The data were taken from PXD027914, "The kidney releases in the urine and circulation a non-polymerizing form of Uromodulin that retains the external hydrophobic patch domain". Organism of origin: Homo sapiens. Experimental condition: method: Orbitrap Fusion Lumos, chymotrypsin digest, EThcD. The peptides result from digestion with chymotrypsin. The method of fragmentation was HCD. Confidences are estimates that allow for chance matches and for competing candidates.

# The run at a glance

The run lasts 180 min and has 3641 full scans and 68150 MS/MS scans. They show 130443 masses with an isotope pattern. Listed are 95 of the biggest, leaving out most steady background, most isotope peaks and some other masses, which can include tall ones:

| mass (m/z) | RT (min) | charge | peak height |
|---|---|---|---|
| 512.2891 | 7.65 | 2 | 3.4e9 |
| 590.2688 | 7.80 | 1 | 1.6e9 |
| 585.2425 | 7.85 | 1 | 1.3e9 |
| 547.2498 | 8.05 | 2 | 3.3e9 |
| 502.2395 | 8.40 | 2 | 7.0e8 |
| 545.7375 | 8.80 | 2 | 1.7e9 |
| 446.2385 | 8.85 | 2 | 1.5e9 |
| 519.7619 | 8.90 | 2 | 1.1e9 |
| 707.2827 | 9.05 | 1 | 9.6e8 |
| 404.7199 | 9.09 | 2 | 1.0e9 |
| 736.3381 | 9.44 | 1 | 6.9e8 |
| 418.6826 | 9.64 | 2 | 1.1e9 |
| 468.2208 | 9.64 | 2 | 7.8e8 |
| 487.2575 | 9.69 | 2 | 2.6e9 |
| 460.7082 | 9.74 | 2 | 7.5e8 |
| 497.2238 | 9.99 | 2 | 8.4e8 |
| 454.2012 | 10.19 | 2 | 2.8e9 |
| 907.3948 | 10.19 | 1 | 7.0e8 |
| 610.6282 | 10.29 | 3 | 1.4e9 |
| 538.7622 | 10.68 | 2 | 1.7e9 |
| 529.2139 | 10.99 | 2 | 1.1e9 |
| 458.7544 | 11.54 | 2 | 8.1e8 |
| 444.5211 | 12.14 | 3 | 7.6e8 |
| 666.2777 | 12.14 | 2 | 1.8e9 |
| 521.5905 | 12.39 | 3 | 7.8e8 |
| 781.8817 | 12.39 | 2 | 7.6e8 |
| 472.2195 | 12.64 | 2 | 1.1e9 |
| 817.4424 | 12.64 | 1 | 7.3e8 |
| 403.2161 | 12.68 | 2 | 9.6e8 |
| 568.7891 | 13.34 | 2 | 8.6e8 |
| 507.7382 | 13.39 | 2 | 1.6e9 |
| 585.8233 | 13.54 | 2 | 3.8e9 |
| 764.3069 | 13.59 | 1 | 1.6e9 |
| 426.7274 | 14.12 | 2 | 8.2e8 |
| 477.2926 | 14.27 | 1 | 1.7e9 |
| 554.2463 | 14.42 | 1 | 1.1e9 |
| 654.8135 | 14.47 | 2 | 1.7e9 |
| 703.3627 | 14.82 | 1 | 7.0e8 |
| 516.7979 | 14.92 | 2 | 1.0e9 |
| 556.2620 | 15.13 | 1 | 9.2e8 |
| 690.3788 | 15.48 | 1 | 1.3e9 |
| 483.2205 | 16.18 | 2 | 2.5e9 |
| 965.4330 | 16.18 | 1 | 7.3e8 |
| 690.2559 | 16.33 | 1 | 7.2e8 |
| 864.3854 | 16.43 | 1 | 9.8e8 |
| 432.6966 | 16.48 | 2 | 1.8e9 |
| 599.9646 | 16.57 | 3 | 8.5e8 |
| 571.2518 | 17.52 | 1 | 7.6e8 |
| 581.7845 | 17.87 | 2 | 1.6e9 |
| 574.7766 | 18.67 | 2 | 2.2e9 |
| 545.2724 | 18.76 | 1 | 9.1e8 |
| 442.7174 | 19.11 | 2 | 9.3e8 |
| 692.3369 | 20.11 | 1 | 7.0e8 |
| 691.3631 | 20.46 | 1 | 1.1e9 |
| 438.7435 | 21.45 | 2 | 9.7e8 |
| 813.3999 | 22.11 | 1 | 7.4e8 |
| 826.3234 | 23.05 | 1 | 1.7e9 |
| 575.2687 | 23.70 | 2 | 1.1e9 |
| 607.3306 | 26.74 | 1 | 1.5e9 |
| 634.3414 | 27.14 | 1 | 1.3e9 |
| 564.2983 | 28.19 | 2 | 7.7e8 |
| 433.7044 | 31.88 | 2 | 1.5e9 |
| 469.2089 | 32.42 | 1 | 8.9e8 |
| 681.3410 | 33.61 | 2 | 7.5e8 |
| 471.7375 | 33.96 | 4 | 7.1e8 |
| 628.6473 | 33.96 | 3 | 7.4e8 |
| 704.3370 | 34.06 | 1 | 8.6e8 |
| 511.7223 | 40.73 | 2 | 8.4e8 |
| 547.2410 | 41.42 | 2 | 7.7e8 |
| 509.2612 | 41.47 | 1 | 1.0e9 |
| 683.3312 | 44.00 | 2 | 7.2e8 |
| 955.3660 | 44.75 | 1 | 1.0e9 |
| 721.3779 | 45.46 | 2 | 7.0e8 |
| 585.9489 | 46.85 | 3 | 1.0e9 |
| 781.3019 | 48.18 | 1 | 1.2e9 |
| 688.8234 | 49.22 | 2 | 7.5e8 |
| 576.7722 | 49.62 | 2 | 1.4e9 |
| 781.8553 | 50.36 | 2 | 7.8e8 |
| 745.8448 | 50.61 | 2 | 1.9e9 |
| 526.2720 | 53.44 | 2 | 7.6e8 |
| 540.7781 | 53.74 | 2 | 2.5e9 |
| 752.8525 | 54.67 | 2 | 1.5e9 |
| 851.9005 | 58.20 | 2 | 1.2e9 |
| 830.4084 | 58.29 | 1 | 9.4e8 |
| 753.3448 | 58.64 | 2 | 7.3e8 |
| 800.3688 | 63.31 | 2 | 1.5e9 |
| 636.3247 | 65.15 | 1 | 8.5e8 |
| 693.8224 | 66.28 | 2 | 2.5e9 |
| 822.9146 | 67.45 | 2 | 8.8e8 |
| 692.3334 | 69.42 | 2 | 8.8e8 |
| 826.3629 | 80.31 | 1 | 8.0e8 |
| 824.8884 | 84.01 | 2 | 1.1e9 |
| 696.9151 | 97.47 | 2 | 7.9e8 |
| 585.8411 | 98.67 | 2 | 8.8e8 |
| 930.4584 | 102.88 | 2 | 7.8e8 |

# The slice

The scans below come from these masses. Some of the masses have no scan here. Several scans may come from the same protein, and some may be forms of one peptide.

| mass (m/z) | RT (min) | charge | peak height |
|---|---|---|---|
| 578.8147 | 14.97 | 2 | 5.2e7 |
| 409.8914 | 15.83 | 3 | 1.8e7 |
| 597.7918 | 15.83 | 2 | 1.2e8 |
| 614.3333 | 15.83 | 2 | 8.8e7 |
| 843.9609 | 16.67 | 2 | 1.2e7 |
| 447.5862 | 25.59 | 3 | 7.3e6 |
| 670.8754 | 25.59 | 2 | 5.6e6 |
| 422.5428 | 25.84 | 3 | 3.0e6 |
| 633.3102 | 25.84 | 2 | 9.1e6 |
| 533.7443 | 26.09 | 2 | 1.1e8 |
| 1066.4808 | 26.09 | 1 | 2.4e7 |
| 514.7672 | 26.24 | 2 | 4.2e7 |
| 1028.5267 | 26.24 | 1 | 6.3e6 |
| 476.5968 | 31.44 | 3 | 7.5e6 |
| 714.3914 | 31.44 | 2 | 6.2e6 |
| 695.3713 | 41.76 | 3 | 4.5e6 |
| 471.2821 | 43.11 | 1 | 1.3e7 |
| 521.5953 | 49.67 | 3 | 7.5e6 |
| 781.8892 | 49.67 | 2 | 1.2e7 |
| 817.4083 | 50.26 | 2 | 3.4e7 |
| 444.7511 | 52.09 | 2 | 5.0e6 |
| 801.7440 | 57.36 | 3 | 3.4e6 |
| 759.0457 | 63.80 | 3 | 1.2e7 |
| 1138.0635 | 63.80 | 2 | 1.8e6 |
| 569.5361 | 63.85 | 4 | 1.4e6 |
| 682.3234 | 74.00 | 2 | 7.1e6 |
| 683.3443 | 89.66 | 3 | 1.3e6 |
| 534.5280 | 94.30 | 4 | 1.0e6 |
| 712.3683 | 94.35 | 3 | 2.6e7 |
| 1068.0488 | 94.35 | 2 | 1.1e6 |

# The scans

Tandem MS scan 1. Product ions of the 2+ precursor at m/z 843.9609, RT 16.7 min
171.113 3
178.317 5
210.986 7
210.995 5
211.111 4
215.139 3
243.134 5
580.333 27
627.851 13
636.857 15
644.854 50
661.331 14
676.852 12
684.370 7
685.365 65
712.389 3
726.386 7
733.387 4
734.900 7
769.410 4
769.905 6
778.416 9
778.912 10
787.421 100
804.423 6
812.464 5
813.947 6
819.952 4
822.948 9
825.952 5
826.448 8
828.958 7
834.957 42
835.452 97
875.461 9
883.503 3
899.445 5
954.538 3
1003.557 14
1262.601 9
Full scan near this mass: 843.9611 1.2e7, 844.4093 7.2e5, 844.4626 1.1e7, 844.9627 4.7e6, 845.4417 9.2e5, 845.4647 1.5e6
What each peak is: 733.387 [y7], 804.423 [y8 +A], 875.461 [y9 +A], 1003.557 [y10 +K], 580.333 [y11++ +R], 644.854 [y12++ +E], 171.113 [b2 +VA], 684.370 [b6], 812.464 [b7 +K], 883.503 [b8 +A], 954.538 [b9 +A], 627.851 [b12++ +GSR], 685.365 [b13++ +D], 734.900 [b14++ +V], 778.416 [b15++ +S], 676.852 [b13-NH3++], 726.386 [b14-NH3++], 769.410 [b15-H2O++], 769.905 [b15-NH3++], 834.957 [precursor-H2O++], 835.452 [precursor-NH3++], 778.912 [b15++ 13C]
Ranked matches:
#1 VAVEERKAAGSRDVSL (prob. 0.99)

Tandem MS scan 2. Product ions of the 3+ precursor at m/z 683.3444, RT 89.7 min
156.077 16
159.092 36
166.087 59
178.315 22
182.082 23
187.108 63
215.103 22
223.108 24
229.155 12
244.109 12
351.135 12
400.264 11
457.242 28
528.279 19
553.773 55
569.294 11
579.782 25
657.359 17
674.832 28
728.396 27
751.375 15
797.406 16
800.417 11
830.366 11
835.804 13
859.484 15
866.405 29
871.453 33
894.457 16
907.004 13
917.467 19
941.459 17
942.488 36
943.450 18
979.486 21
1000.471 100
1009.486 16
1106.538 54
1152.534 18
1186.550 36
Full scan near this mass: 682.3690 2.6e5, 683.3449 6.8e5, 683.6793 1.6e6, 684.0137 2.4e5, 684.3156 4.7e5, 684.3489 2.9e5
What each peak is: 166.087 [y1 +F], 223.108 [y2 +G], 894.457 [y8], 1009.486 [y9 +D], 1106.538 [y10 +P], 553.773 [y10++], 917.467 [y18++], 215.103 [b2 +DV], 800.417 [b8], 871.453 [b9 +A], 942.488 [b10 +A], 187.108 [a2], 569.294 [PDEKV internal]
Ranked matches:
#1 DVSLAKADAAPDEKVLDSGF (prob. 0.90)

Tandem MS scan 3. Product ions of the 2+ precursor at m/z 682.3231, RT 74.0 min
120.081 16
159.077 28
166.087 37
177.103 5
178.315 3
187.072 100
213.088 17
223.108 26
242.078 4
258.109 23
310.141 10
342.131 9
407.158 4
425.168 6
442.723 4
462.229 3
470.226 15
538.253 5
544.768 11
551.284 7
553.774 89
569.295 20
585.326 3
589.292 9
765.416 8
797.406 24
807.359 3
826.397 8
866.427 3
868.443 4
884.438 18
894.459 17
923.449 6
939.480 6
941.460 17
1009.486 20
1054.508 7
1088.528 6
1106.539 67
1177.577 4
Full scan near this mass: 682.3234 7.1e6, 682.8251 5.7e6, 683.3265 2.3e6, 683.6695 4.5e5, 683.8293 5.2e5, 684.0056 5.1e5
Against scan 2, the neutral mass is about 684.38 Da lighter. Shared peaks include scan 2's y1, y2, y8, y9, y10 and y10++. Shifted by that mass: that scan's b9 to 187.072 (b2 here), b10 to 258.109 (b3 here).
What each peak is: 166.087 [y1 +F], 223.108 [y2 +G], 310.141 [y3 +S], 425.168 [y4 +D], 538.253 [y5 +L], 765.416 [y7 +KV], 894.459 [y8 +E], 1009.486 [y9 +D], 1106.539 [y10 +P], 553.774 [y10++], 1177.577 [y11 +A], 589.292 [y11++], 187.072 [b2 +DA], 258.109 [b3 +A], 826.397 [b8], 939.480 [b9 +L], 1054.508 [b10 +D], 407.158 [y4-H2O], 1088.528 [y10-H2O], 544.768 [y10-H2O++], 159.077 [a2], 213.088 [PD internal], 342.131 [PDE internal], 470.226 [PDEK internal], 569.295 [PDEKV internal], 120.081 [imm. F]
Ranked matches:
#1 DAAPDEKVLDSGF (prob. 0.99)

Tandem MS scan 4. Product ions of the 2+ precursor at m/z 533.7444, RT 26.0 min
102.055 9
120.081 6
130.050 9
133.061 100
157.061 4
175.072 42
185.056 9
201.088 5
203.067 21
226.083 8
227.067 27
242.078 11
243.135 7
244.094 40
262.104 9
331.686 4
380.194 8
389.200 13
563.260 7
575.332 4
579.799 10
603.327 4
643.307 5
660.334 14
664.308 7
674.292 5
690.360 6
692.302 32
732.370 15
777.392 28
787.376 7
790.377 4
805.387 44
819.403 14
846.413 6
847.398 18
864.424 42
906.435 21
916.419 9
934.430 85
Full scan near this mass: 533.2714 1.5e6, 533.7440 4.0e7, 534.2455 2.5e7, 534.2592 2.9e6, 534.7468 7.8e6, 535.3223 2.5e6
What each peak is: 133.061 [y1 +N], 262.104 [y2 +E], 660.334 [y5 +REI], 864.424 [y7 +GF], 203.067 [b2 +DS], 563.260 [b5 +GFR], 692.302 [b6 +E], 805.387 [b7 +I], 934.430 [b8 +E], 244.094 [y2-H2O], 643.307 [y5-NH3], 790.377 [y6-NH3], 846.413 [y7-H2O], 847.398 [y7-NH3], 185.056 [b2-H2O], 242.078 [b3-H2O], 674.292 [b6-H2O], 787.376 [b7-H2O], 916.419 [b8-H2O], 175.072 [a2], 664.308 [a6], 777.392 [a7], 906.435 [a8], 243.135 [EI internal], 102.055 [imm. E], 120.081 [imm. F]
Ranked matches:
#1 DSGFREIEN (prob. 0.99)

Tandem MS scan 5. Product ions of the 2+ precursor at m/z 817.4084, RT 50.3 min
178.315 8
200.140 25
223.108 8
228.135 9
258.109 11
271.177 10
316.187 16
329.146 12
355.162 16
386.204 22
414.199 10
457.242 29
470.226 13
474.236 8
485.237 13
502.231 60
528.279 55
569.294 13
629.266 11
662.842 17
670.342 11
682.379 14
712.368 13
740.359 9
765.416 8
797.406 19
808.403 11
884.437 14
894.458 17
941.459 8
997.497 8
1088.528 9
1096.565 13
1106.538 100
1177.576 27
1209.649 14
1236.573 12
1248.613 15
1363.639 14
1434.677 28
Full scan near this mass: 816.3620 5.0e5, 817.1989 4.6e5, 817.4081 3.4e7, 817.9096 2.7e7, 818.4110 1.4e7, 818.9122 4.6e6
Against scan 3, the neutral mass is about 270.17 Da heavier. Recurring here: scan 3's y2, y7, y8, y10 and y11. Shifted by that mass: that scan's b2 to 457.242 (b5 here), b3 to 528.279 (b6 here), b8 to 1096.565 (b11 here), b9 to 1209.649 (b12 here).
What each peak is: 223.108 [y2 +GF], 765.416 [y7], 894.458 [y8 +E], 1106.538 [y10 +PD], 1177.576 [y11 +A], 1248.613 [y12 +A], 1363.639 [y13 +D], 1434.677 [y14 +A], 200.140 [b2 +AK], 271.177 [b3 +A], 386.204 [b4 +D], 457.242 [b5 +A], 528.279 [b6 +A], 740.359 [b8 +PD], 997.497 [b10 +EK], 1096.565 [b11 +V], 1209.649 [b12 +L], 662.842 [b13++ +D], 1088.528 [y10-H2O], 712.368 [a8], 808.403 [precursor-H2O++], 258.109 [ADA internal], 329.146 [ADAA internal], 355.162 [DAAP internal], 470.226 [PDEK internal], 569.294 [PDEKV internal], 682.379 [PDEKVL internal]
Ranked matches:
#1 AKADAAPDEKVLDSGF (prob. 0.99)

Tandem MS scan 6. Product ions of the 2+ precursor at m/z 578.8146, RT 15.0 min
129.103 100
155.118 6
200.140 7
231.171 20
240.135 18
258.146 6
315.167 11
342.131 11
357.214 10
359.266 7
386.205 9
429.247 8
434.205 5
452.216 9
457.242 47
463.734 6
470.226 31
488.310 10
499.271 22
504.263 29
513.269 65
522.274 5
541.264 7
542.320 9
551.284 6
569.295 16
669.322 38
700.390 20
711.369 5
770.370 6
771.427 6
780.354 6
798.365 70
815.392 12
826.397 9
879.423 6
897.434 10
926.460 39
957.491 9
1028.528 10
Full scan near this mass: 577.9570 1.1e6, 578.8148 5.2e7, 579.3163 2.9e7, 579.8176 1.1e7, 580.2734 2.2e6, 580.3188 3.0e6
Relative to scan 5, the neutral mass is about 477.19 Da lighter. Moved by the same mass: scan 5's y11 to 700.390 (y6 here), y12 to 771.427 (y7 here), y14 to 957.491 (y9 here).
What each peak is: 231.171 [y2 +VL], 359.266 [y3 +K], 488.310 [y4 +E], 700.390 [y6 +PD], 771.427 [y7 +A], 957.491 [y9 +DA], 1028.528 [y10 +A], 200.140 [b2 +KA], 315.167 [b3 +D], 386.205 [b4 +A], 457.242 [b5 +A], 669.322 [b7 +PD], 798.365 [b8 +E], 926.460 [b9 +K], 463.734 [b9++], 513.269 [b10++ +V], 780.354 [b8-H2O], 504.263 [b10-H2O++], 429.247 [a5], 770.370 [a8], 240.135 [AAP internal], 258.146 [EK internal], 342.131 [PDE internal], 357.214 [EKV internal], 470.226 [PDEK internal], 569.295 [PDEKV internal]
Ranked matches:
#1 KADAAPDEKVL (prob. 0.99)

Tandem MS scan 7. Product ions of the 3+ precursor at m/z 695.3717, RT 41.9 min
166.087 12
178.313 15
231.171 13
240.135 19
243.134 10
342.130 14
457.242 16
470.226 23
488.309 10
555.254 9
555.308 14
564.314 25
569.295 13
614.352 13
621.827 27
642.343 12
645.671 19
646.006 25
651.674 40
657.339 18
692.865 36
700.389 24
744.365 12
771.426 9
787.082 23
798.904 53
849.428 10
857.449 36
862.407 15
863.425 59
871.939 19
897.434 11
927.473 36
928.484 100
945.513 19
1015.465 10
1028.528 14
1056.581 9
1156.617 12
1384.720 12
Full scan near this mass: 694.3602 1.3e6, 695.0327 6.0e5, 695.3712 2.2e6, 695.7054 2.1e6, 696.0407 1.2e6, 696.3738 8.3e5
Against scan 6, the neutral mass is about 927.48 Da heavier. The peaks in common include that scan's y2, y4, y6, y7 and y10. Shifted by that mass, divided by the ion's charge: scan 6's b5 to 1384.720 (b15 here), b9++ to 927.473 (b19++ here).
What each peak is: 231.171 [y2 +VL], 488.309 [y4 +EK], 700.389 [y6 +PD], 771.426 [y7 +A], 1028.528 [y10 +ADA], 1156.617 [y11 +K], 657.339 [b7], 744.365 [b8 +S], 857.449 [b9 +L], 928.484 [b10 +A], 1056.581 [b11 +K], 564.314 [b12++ +A], 621.827 [b13++ +D], 1384.720 [b15 +AA], 692.865 [b15++], 798.904 [b17++ +PD], 863.425 [b18++ +E], 927.473 [b19++ +K], 555.308 [b12-H2O++], 240.135 [AAP internal], 342.130 [PDE internal], 470.226 [PDEK internal], 569.295 [PDEKV internal]
Ranked matches:
#1 AAGSRDVSLAKADAAPDEKVL (prob. 0.99)

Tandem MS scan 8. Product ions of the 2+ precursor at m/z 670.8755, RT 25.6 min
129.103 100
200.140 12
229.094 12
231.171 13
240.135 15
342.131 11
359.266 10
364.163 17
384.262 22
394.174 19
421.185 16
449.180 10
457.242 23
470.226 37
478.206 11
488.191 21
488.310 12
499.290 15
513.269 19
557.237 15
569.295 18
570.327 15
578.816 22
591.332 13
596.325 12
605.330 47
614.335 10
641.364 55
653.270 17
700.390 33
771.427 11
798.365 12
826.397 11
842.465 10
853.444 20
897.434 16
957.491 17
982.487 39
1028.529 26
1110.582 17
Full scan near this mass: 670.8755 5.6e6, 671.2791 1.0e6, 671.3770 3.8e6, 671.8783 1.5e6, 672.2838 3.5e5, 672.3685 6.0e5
Against scan 6, this peptide measures about 184.12 Da heavier. Recurring here: scan 6's y2, y3, y4, y6, y7, y9 and y10. Shifted by that mass: that scan's b2 to 384.262 (b4 here), b3 to 499.290 (b5 here), b4 to 570.327 (b6 here), b5 to 641.364 (b7 here), b7 to 853.444 (b9 here).
What each peak is: 231.171 [y2 +VL], 359.266 [y3 +K], 488.310 [y4 +E], 700.390 [y6 +PD], 771.427 [y7 +A], 842.465 [y8 +A], 957.491 [y9 +D], 1028.529 [y10 +A], 578.816 [y11++ +K], 614.335 [y12++ +A], 384.262 [b4], 499.290 [b5 +D], 570.327 [b6 +A], 641.364 [b7 +A], 853.444 [b9 +PD], 982.487 [b10 +E], 1110.582 [b11 +K], 605.330 [b12++ +V], 596.325 [b12-H2O++], 200.140 [AK internal], 240.135 [AAP internal], 342.131 [PDE internal], 470.226 [PDEK internal], 569.295 [PDEKV internal]
Ranked matches:
#1 LAKADAAPDEKVL (prob. 0.99)

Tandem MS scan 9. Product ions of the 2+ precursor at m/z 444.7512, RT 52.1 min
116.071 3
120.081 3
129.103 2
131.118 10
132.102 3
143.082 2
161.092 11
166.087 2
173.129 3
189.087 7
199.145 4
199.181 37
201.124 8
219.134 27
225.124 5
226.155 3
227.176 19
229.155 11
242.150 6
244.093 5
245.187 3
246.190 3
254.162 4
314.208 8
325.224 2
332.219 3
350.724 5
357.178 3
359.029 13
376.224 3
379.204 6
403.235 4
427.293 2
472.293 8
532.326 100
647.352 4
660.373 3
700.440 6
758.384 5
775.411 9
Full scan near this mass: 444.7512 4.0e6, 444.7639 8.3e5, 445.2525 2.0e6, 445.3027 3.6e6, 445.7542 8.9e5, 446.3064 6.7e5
What each peak is: 166.087 [y1 +F], 532.326 [y4 +PRL], 647.352 [y5 +D], 775.411 [y6 +Q], 242.150 [b2 +IQ], 357.178 [b3 +D], 758.384 [y6-NH3], 379.204 [y6-H2O++], 225.124 [b2-NH3], 120.081 [imm. F]
Ranked matches:
#1 IQDPRLF (prob. 0.98)

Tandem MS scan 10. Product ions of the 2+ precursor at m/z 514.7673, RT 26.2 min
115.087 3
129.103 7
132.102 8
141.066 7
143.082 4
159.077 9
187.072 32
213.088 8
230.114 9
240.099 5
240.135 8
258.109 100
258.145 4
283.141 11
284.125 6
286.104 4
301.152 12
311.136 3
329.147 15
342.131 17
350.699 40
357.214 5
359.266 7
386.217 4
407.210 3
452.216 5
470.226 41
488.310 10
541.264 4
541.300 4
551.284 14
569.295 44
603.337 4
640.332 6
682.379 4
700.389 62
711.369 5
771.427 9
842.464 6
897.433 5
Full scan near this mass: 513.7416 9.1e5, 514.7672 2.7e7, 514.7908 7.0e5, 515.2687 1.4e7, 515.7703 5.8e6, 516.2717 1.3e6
Compared with scan 6, the neutral mass is about 128.09 Da lighter. The peaks in common include that scan's y3, y4, y6 and y7. Moved by the same mass: scan 6's b3 to 187.072 (b2 here), b4 to 258.109 (b3 here), b5 to 329.147 (b4 here).
What each peak is: 132.102 [y1 +L], 359.266 [y3 +KV], 488.310 [y4 +E], 603.337 [y5 +D], 700.389 [y6 +P], 350.699 [y6++], 771.427 [y7 +A], 386.217 [y7++], 842.464 [y8 +A], 187.072 [b2 +AD], 258.109 [b3 +A], 329.147 [b4 +A], 897.433 [b9], 682.379 [y6-H2O], 240.099 [b3-H2O], 311.136 [b4-H2O], 159.077 [a2], 230.114 [a3], 301.152 [a4], 115.087 [AA-CO internal], 143.082 [AA internal], 213.088 [PD internal], 240.135 [AAP internal], 258.145 [EK internal], 284.125 [APD internal], 342.131 [PDE internal], 357.214 [EKV internal], 470.226 [PDEK internal], 569.295 [PDEKV internal]
Ranked matches:
#1 ADAAPDEKVL (prob. 0.99)

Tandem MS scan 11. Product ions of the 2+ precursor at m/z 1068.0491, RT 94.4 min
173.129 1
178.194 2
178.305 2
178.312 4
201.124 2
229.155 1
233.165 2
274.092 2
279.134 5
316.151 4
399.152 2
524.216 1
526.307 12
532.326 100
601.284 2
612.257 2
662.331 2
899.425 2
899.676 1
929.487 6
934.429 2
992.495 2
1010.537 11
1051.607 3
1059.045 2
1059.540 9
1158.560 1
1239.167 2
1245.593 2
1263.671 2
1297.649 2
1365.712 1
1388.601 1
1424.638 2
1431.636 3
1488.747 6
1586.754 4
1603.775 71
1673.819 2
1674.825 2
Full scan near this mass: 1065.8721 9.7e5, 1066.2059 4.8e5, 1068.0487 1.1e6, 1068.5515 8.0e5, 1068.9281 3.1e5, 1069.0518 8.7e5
Compared with scan 9, the neutral mass is about 1246.60 Da heavier. Shared peaks include that scan's y4. Shifted by that mass: that scan's b2 to 1488.747 (b13 here), b3 to 1603.775 (b14 here).
What each peak is: 532.326 [y4], 1010.537 [y17++], 934.429 [b8], 1488.747 [b13], 1603.775 [b14 +D], 1158.560 [b10-H2O], 1586.754 [b14-NH3], 1059.045 [precursor-H2O++], 1059.540 [precursor-NH3++]
Ranked matches:
#1 DSGFREIENKAIQDPRLF (prob. 0.60)

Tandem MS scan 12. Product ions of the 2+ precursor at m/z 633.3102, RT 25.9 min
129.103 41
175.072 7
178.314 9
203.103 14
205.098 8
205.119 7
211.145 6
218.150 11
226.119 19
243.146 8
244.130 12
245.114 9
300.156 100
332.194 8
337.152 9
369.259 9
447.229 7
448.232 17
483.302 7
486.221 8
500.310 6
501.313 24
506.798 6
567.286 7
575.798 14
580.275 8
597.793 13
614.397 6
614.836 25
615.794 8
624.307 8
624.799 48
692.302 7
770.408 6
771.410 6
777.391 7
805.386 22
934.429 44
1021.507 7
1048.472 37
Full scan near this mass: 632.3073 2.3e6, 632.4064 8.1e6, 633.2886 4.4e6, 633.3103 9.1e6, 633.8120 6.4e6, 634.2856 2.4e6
Relative to scan 4, the neutral mass is about 199.13 Da heavier. Shared peaks include scan 4's b6, b7 and b8. Shifted by that mass: that scan's y1 to 332.194 (y3 here).
What each peak is: 218.150 [y2 +KA], 332.194 [y3 +N], 575.798 [y10++], 692.302 [b6], 805.386 [b7 +I], 934.429 [b8 +E], 1048.472 [b9 +N], 567.286 [y10-NH3++], 580.275 [b10-NH3++], 175.072 [a2], 777.391 [a7], 624.307 [precursor-H2O++], 624.799 [precursor-NH3++], 448.232 [SGFR internal], 486.221 [EIEN internal]
Ranked matches:
#1 DSGFREIENKA (prob. 0.99)

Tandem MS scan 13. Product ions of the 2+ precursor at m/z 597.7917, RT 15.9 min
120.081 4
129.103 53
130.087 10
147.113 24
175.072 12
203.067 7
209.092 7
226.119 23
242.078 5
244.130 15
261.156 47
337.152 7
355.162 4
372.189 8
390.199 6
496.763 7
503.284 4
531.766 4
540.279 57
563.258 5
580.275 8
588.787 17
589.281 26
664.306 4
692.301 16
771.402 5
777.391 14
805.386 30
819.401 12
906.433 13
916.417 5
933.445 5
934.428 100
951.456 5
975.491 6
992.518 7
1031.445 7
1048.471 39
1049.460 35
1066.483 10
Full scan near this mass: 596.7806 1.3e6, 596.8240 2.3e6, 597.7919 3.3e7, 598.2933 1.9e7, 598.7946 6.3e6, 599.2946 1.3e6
Compared with scan 12, this peptide measures about 71.04 Da lighter. Shared peaks include scan 12's b6, b7, b8 and b9. Moved by the same mass, divided by the ion's charge: that scan's y2 to 147.113 (y1 here), y3 to 261.156 (y2 here), y10++ to 540.279 (y9++ here).
What each peak is: 147.113 [y1 +K], 261.156 [y2 +N], 390.199 [y3 +E], 503.284 [y4 +I], 992.518 [y8], 496.763 [y8++], 540.279 [y9++ +S], 203.067 [b2 +DS], 563.258 [b5 +GFR], 692.301 [b6 +E], 805.386 [b7 +I], 934.428 [b8 +E], 1048.471 [b9 +N], 129.103 [y1-H2O], 130.087 [y1-NH3], 244.130 [y2-NH3], 372.189 [y3-H2O], 771.402 [y6-NH3], 975.491 [y8-NH3], 531.766 [y9-NH3++], 242.078 [b3-H2O], 916.417 [b8-H2O], 1031.445 [b9-NH3], 175.072 [a2], 664.306 [a6], 777.391 [a7], 906.433 [a8], 588.787 [precursor-H2O++], 589.281 [precursor-NH3++], 120.081 [imm. F]
Ranked matches:
#1 DSGFREIENK (prob. 0.99)

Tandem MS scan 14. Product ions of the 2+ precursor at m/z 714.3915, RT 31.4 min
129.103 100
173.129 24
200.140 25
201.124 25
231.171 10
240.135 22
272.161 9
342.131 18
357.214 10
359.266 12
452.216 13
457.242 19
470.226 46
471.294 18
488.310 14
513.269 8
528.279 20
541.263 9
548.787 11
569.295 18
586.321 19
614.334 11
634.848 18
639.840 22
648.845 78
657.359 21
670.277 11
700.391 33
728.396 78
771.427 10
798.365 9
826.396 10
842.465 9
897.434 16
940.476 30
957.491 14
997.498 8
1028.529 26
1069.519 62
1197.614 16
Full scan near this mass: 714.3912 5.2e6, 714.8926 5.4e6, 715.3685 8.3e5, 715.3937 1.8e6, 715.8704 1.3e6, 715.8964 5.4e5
Relative to scan 8, the neutral mass is about 87.03 Da heavier. The peaks in common include that scan's y3, y4, y6, y7, y8, y9, y10 and y12++. Moved by the same mass: scan 8's b4 to 471.294 (b5 here), b5 to 586.321 (b6 here), b6 to 657.359 (b7 here), b7 to 728.396 (b8 here), b9 to 940.476 (b10 here).
What each peak is: 231.171 [y2 +VL], 359.266 [y3 +K], 488.310 [y4 +E], 700.391 [y6 +PD], 771.427 [y7 +A], 842.465 [y8 +A], 957.491 [y9 +D], 1028.529 [y10 +A], 614.334 [y12++ +AK], 201.124 [b2 +SL], 272.161 [b3 +A], 471.294 [b5 +KA], 586.321 [b6 +D], 657.359 [b7 +A], 728.396 [b8 +A], 940.476 [b10 +PD], 1069.519 [b11 +E], 1197.614 [b12 +K], 648.845 [b13++ +V], 569.295 [b6-NH3], 639.840 [b13-H2O++], 173.129 [a2], 200.140 [AK internal], 240.135 [AAP internal], 342.131 [PDE internal], 357.214 [EKV internal], 470.226 [PDEK internal]
Ranked matches:
#1 SLAKADAAPDEKVL (prob. 0.99)

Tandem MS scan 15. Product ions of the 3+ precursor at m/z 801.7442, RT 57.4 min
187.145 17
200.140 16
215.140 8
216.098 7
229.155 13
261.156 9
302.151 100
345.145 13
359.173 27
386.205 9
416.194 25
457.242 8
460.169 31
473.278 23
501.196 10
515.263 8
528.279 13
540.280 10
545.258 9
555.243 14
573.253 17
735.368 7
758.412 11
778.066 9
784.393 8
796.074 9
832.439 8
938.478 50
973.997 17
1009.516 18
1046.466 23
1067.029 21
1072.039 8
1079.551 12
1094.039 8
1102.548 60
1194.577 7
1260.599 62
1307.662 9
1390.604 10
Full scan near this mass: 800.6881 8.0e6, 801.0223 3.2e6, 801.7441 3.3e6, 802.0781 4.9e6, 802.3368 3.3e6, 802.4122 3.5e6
Relative to scan 5, this peptide measures about 769.41 Da heavier. The peaks in common include scan 5's b2, b4, b5 and b6.
What each peak is: 261.156 [y2 +NK], 1079.551 [y9], 540.280 [y9++], 1194.577 [y10 +D], 1307.662 [y11 +L], 832.439 [y14++ +EKV], 938.478 [y16++ +PD], 973.997 [y17++ +A], 1009.516 [y18++ +A], 1067.029 [y19++ +D], 1102.548 [y20++ +A], 735.368 [y20+++], 778.066 [y21+++ +K], 200.140 [b2 +AK], 386.205 [b4 +AD], 457.242 [b5 +A], 528.279 [b6 +A], 1072.039 [b20++], 1094.039 [y20-NH3++], 796.074 [precursor-NH3+++]
Ranked matches:
#1 AKADAAPDEKVLDSGFREIENK (prob. 0.90)

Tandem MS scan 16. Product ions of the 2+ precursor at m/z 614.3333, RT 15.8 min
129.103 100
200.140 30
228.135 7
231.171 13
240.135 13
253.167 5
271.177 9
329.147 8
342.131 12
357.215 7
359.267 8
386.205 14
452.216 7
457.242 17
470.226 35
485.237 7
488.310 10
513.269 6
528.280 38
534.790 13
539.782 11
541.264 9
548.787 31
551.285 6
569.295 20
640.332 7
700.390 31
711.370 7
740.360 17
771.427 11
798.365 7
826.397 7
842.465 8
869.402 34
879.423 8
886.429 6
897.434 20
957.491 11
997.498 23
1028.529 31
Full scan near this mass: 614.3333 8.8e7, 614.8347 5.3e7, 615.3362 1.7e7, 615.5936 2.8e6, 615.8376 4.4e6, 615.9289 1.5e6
Relative to scan 6, the neutral mass is about 71.04 Da heavier. Recurring here: scan 6's y2, y3, y4, y6, y7, y9 and y10. Shifted by that mass: that scan's b2 to 271.177 (b3 here), b3 to 386.205 (b4 here), b4 to 457.242 (b5 here), b5 to 528.280 (b6 here), b7 to 740.360 (b8 here).
What each peak is: 231.171 [y2 +VL], 359.267 [y3 +K], 488.310 [y4 +E], 700.390 [y6 +PD], 771.427 [y7 +A], 842.465 [y8 +A], 957.491 [y9 +D], 1028.529 [y10 +A], 200.140 [b2 +AK], 271.177 [b3 +A], 386.205 [b4 +D], 457.242 [b5 +A], 528.280 [b6 +A], 740.360 [b8 +PD], 869.402 [b9 +E], 997.498 [b10 +K], 548.787 [b11++ +V], 253.167 [b3-H2O], 539.782 [b11-H2O++], 240.135 [AAP internal], 329.147 [ADAA internal], 342.131 [PDE internal], 357.215 [EKV internal], 470.226 [PDEK internal], 569.295 [PDEKV internal]
Ranked matches:
#1 AKADAAPDEKVL (prob. 0.99)

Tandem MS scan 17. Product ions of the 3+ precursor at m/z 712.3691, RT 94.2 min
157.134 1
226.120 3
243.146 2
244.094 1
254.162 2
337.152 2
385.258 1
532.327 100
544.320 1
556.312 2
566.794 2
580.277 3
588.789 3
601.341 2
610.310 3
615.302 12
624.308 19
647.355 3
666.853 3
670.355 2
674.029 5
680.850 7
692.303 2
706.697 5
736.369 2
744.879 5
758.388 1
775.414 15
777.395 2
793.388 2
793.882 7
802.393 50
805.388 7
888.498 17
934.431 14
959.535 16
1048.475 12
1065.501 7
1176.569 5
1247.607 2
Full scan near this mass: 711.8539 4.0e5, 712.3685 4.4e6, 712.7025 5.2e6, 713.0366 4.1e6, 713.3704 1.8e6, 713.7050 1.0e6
Relative to scan 12, this peptide measures about 869.48 Da heavier. Recurring here: that scan's b6, b7, b8 and b9.
What each peak is: 532.327 [y4], 647.355 [y5 +D], 775.414 [y6 +Q], 888.498 [y7 +I], 959.535 [y8 +A], 544.320 [y9++ +K], 601.341 [y10++ +N], 674.029 [y17+++], 692.303 [b6], 805.388 [b7 +I], 934.431 [b8 +E], 1048.475 [b9 +N], 1176.569 [b10 +K], 588.789 [b10++], 1247.607 [b11 +A], 624.308 [b11++], 680.850 [b12++ +I], 744.879 [b13++ +Q], 802.393 [b14++ +D], 758.388 [y6-NH3], 580.277 [b10-NH3++], 615.302 [b11-H2O++], 736.369 [b13-NH3++], 793.388 [b14-H2O++], 793.882 [b14-NH3++], 777.395 [a7], 706.697 [precursor-NH3+++], 243.146 [NK internal], 244.094 [EN internal], 254.162 [PR internal]
Ranked matches:
#1 DSGFREIENKAIQDPRLF (prob. 0.99)

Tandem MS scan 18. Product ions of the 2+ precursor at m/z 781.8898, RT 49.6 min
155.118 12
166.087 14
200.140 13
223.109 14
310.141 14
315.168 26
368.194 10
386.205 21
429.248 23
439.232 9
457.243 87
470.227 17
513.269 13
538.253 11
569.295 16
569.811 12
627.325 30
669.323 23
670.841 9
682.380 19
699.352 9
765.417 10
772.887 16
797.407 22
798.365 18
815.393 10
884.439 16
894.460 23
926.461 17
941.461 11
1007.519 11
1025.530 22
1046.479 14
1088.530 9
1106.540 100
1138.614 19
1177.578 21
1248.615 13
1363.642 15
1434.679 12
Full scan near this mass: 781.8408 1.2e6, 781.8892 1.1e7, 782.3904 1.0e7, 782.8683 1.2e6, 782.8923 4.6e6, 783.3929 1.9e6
Compared with scan 5, the neutral mass is about 71.04 Da lighter. The peaks in common include scan 5's y2, y7, y8, y10, y11, y12, y13 and y14. Moved by the same mass: that scan's b3 to 200.140 (b2 here), b4 to 315.168 (b3 here), b5 to 386.205 (b4 here), b6 to 457.243 (b5 here), b8 to 669.323 (b7 here).
What each peak is: 166.087 [y1 +F], 223.109 [y2 +G], 310.141 [y3 +S], 538.253 [y5 +LD], 765.417 [y7 +KV], 894.460 [y8 +E], 1106.540 [y10 +PD], 1177.578 [y11 +A], 1248.615 [y12 +A], 1363.642 [y13 +D], 1434.679 [y14 +A], 200.140 [b2 +KA], 315.168 [b3 +D], 386.205 [b4 +A], 457.243 [b5 +A], 669.323 [b7 +PD], 798.365 [b8 +E], 926.461 [b9 +K], 1025.530 [b10 +V], 513.269 [b10++], 1138.614 [b11 +L], 569.811 [b11++], 627.325 [b12++ +D], 670.841 [b13++ +S], 699.352 [b14++ +G], 1088.530 [y10-H2O], 368.194 [b4-H2O], 439.232 [b5-H2O], 1007.519 [b10-H2O], 429.248 [a5], 772.887 [precursor-H2O++], 470.227 [PDEK internal], 569.295 [PDEKV internal], 682.380 [PDEKVL internal]
Ranked matches:
#1 KADAAPDEKVLDSGF (prob. 0.99)

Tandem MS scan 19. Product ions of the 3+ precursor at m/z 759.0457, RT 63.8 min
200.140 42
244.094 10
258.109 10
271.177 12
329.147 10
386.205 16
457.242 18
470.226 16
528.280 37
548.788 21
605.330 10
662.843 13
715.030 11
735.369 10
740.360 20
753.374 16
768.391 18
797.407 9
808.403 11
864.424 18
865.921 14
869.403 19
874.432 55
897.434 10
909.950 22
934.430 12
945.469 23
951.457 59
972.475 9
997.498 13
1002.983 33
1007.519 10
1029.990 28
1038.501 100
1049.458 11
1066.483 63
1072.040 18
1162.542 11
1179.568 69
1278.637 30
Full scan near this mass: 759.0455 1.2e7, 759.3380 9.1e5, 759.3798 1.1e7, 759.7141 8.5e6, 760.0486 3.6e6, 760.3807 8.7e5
Compared with scan 15, this peptide measures about 128.10 Da lighter. Recurring here: scan 15's b2, b4, b5, b6 and b20++. Shifted by that mass, divided by the ion's charge: scan 15's y9 to 951.457 (y8 here), y10 to 1066.483 (y9 here), y11 to 1179.568 (y10 here), y14++ to 768.391 (y13++ here), y16++ to 874.432 (y15++ here).
What each peak is: 864.424 [y7], 951.457 [y8 +S], 1066.483 [y9 +D], 1179.568 [y10 +L], 1278.637 [y11 +V], 768.391 [y13++ +EK], 874.432 [y15++ +PD], 909.950 [y16++ +A], 945.469 [y17++ +A], 1002.983 [y18++ +D], 1038.501 [y19++ +A], 735.369 [y20+++ +K], 200.140 [b2 +AK], 271.177 [b3 +A], 386.205 [b4 +D], 457.242 [b5 +A], 528.280 [b6 +A], 740.360 [b8 +PD], 869.403 [b9 +E], 997.498 [b10 +K], 548.788 [b11++ +V], 605.330 [b12++ +L], 662.843 [b13++ +D], 808.403 [b16++ +SGF], 1007.519 [b19++ +REI], 1072.040 [b20++ +E], 244.094 [y2-H2O], 934.430 [y8-NH3], 1049.458 [y9-NH3], 1162.542 [y10-NH3], 865.921 [y15-NH3++], 1029.990 [y19-NH3++], 753.374 [precursor-NH3+++], 258.109 [ADA internal], 329.147 [ADAA internal], 470.226 [PDEK internal]
Ranked matches:
#1 AKADAAPDEKVLDSGFREIEN (prob. 0.99)

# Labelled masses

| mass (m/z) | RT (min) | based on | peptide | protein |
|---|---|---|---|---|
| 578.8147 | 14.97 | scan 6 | KADAAPDEKVL | PIGR |
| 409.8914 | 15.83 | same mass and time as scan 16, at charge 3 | AKADAAPDEKVL | PIGR |
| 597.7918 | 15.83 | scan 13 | DSGFREIENK | PIGR |
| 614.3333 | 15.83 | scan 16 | AKADAAPDEKVL | PIGR |
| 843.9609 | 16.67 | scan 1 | VAVEERKAAGSRDVSL | PIGR |
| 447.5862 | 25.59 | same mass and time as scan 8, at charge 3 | LAKADAAPDEKVL | PIGR |
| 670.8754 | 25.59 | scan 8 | LAKADAAPDEKVL | PIGR |
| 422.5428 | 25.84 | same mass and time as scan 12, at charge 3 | DSGFREIENKA | PIGR |
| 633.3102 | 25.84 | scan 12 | DSGFREIENKA | PIGR |
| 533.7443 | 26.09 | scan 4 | DSGFREIEN | PIGR |
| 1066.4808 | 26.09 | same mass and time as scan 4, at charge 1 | DSGFREIEN | PIGR |
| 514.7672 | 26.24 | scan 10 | ADAAPDEKVL | PIGR |
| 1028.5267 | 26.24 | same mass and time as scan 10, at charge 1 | ADAAPDEKVL | PIGR |
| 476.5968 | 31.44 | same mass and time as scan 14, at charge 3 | SLAKADAAPDEKVL | PIGR |
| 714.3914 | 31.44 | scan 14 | SLAKADAAPDEKVL | PIGR |
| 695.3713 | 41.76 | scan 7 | AAGSRDVSLAKADAAPDEKVL | PIGR |
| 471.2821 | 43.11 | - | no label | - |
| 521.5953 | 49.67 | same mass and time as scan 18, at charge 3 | KADAAPDEKVLDSGF | PIGR |
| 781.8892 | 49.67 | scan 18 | KADAAPDEKVLDSGF | PIGR |
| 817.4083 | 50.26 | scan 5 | AKADAAPDEKVLDSGF | PIGR |
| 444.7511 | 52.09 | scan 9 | IQDPRLF | PIGR |
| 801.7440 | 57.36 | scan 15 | AKADAAPDEKVLDSGFREIENK | PIGR |
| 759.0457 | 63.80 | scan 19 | AKADAAPDEKVLDSGFREIEN | PIGR |
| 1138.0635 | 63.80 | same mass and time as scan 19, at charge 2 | AKADAAPDEKVLDSGFREIEN | PIGR |
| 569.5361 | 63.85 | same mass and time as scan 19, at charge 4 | AKADAAPDEKVLDSGFREIEN | PIGR |
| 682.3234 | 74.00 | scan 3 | DAAPDEKVLDSGF | PIGR |
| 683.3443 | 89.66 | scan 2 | DVSLAKADAAPDEKVLDSGF | PIGR |
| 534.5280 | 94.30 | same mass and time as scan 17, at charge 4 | DSGFREIENKAIQDPRLF | PIGR |
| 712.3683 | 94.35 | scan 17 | DSGFREIENKAIQDPRLF | PIGR |
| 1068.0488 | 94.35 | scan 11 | DSGFREIENKAIQDPRLF (uncertain) | PIGR, if the peptide is right |

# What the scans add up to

- Scans 1, 2, 3, 4, 5, 6, 7, 8, 9, 10, 12, 13, 14, 15, 16, 17, 18 and 19: 18 peptides of Polymeric immunoglobulin receptor (PIGR, P01833). These scans cover residues 560-605 of its 764 residues. Scan 11 may belong here too.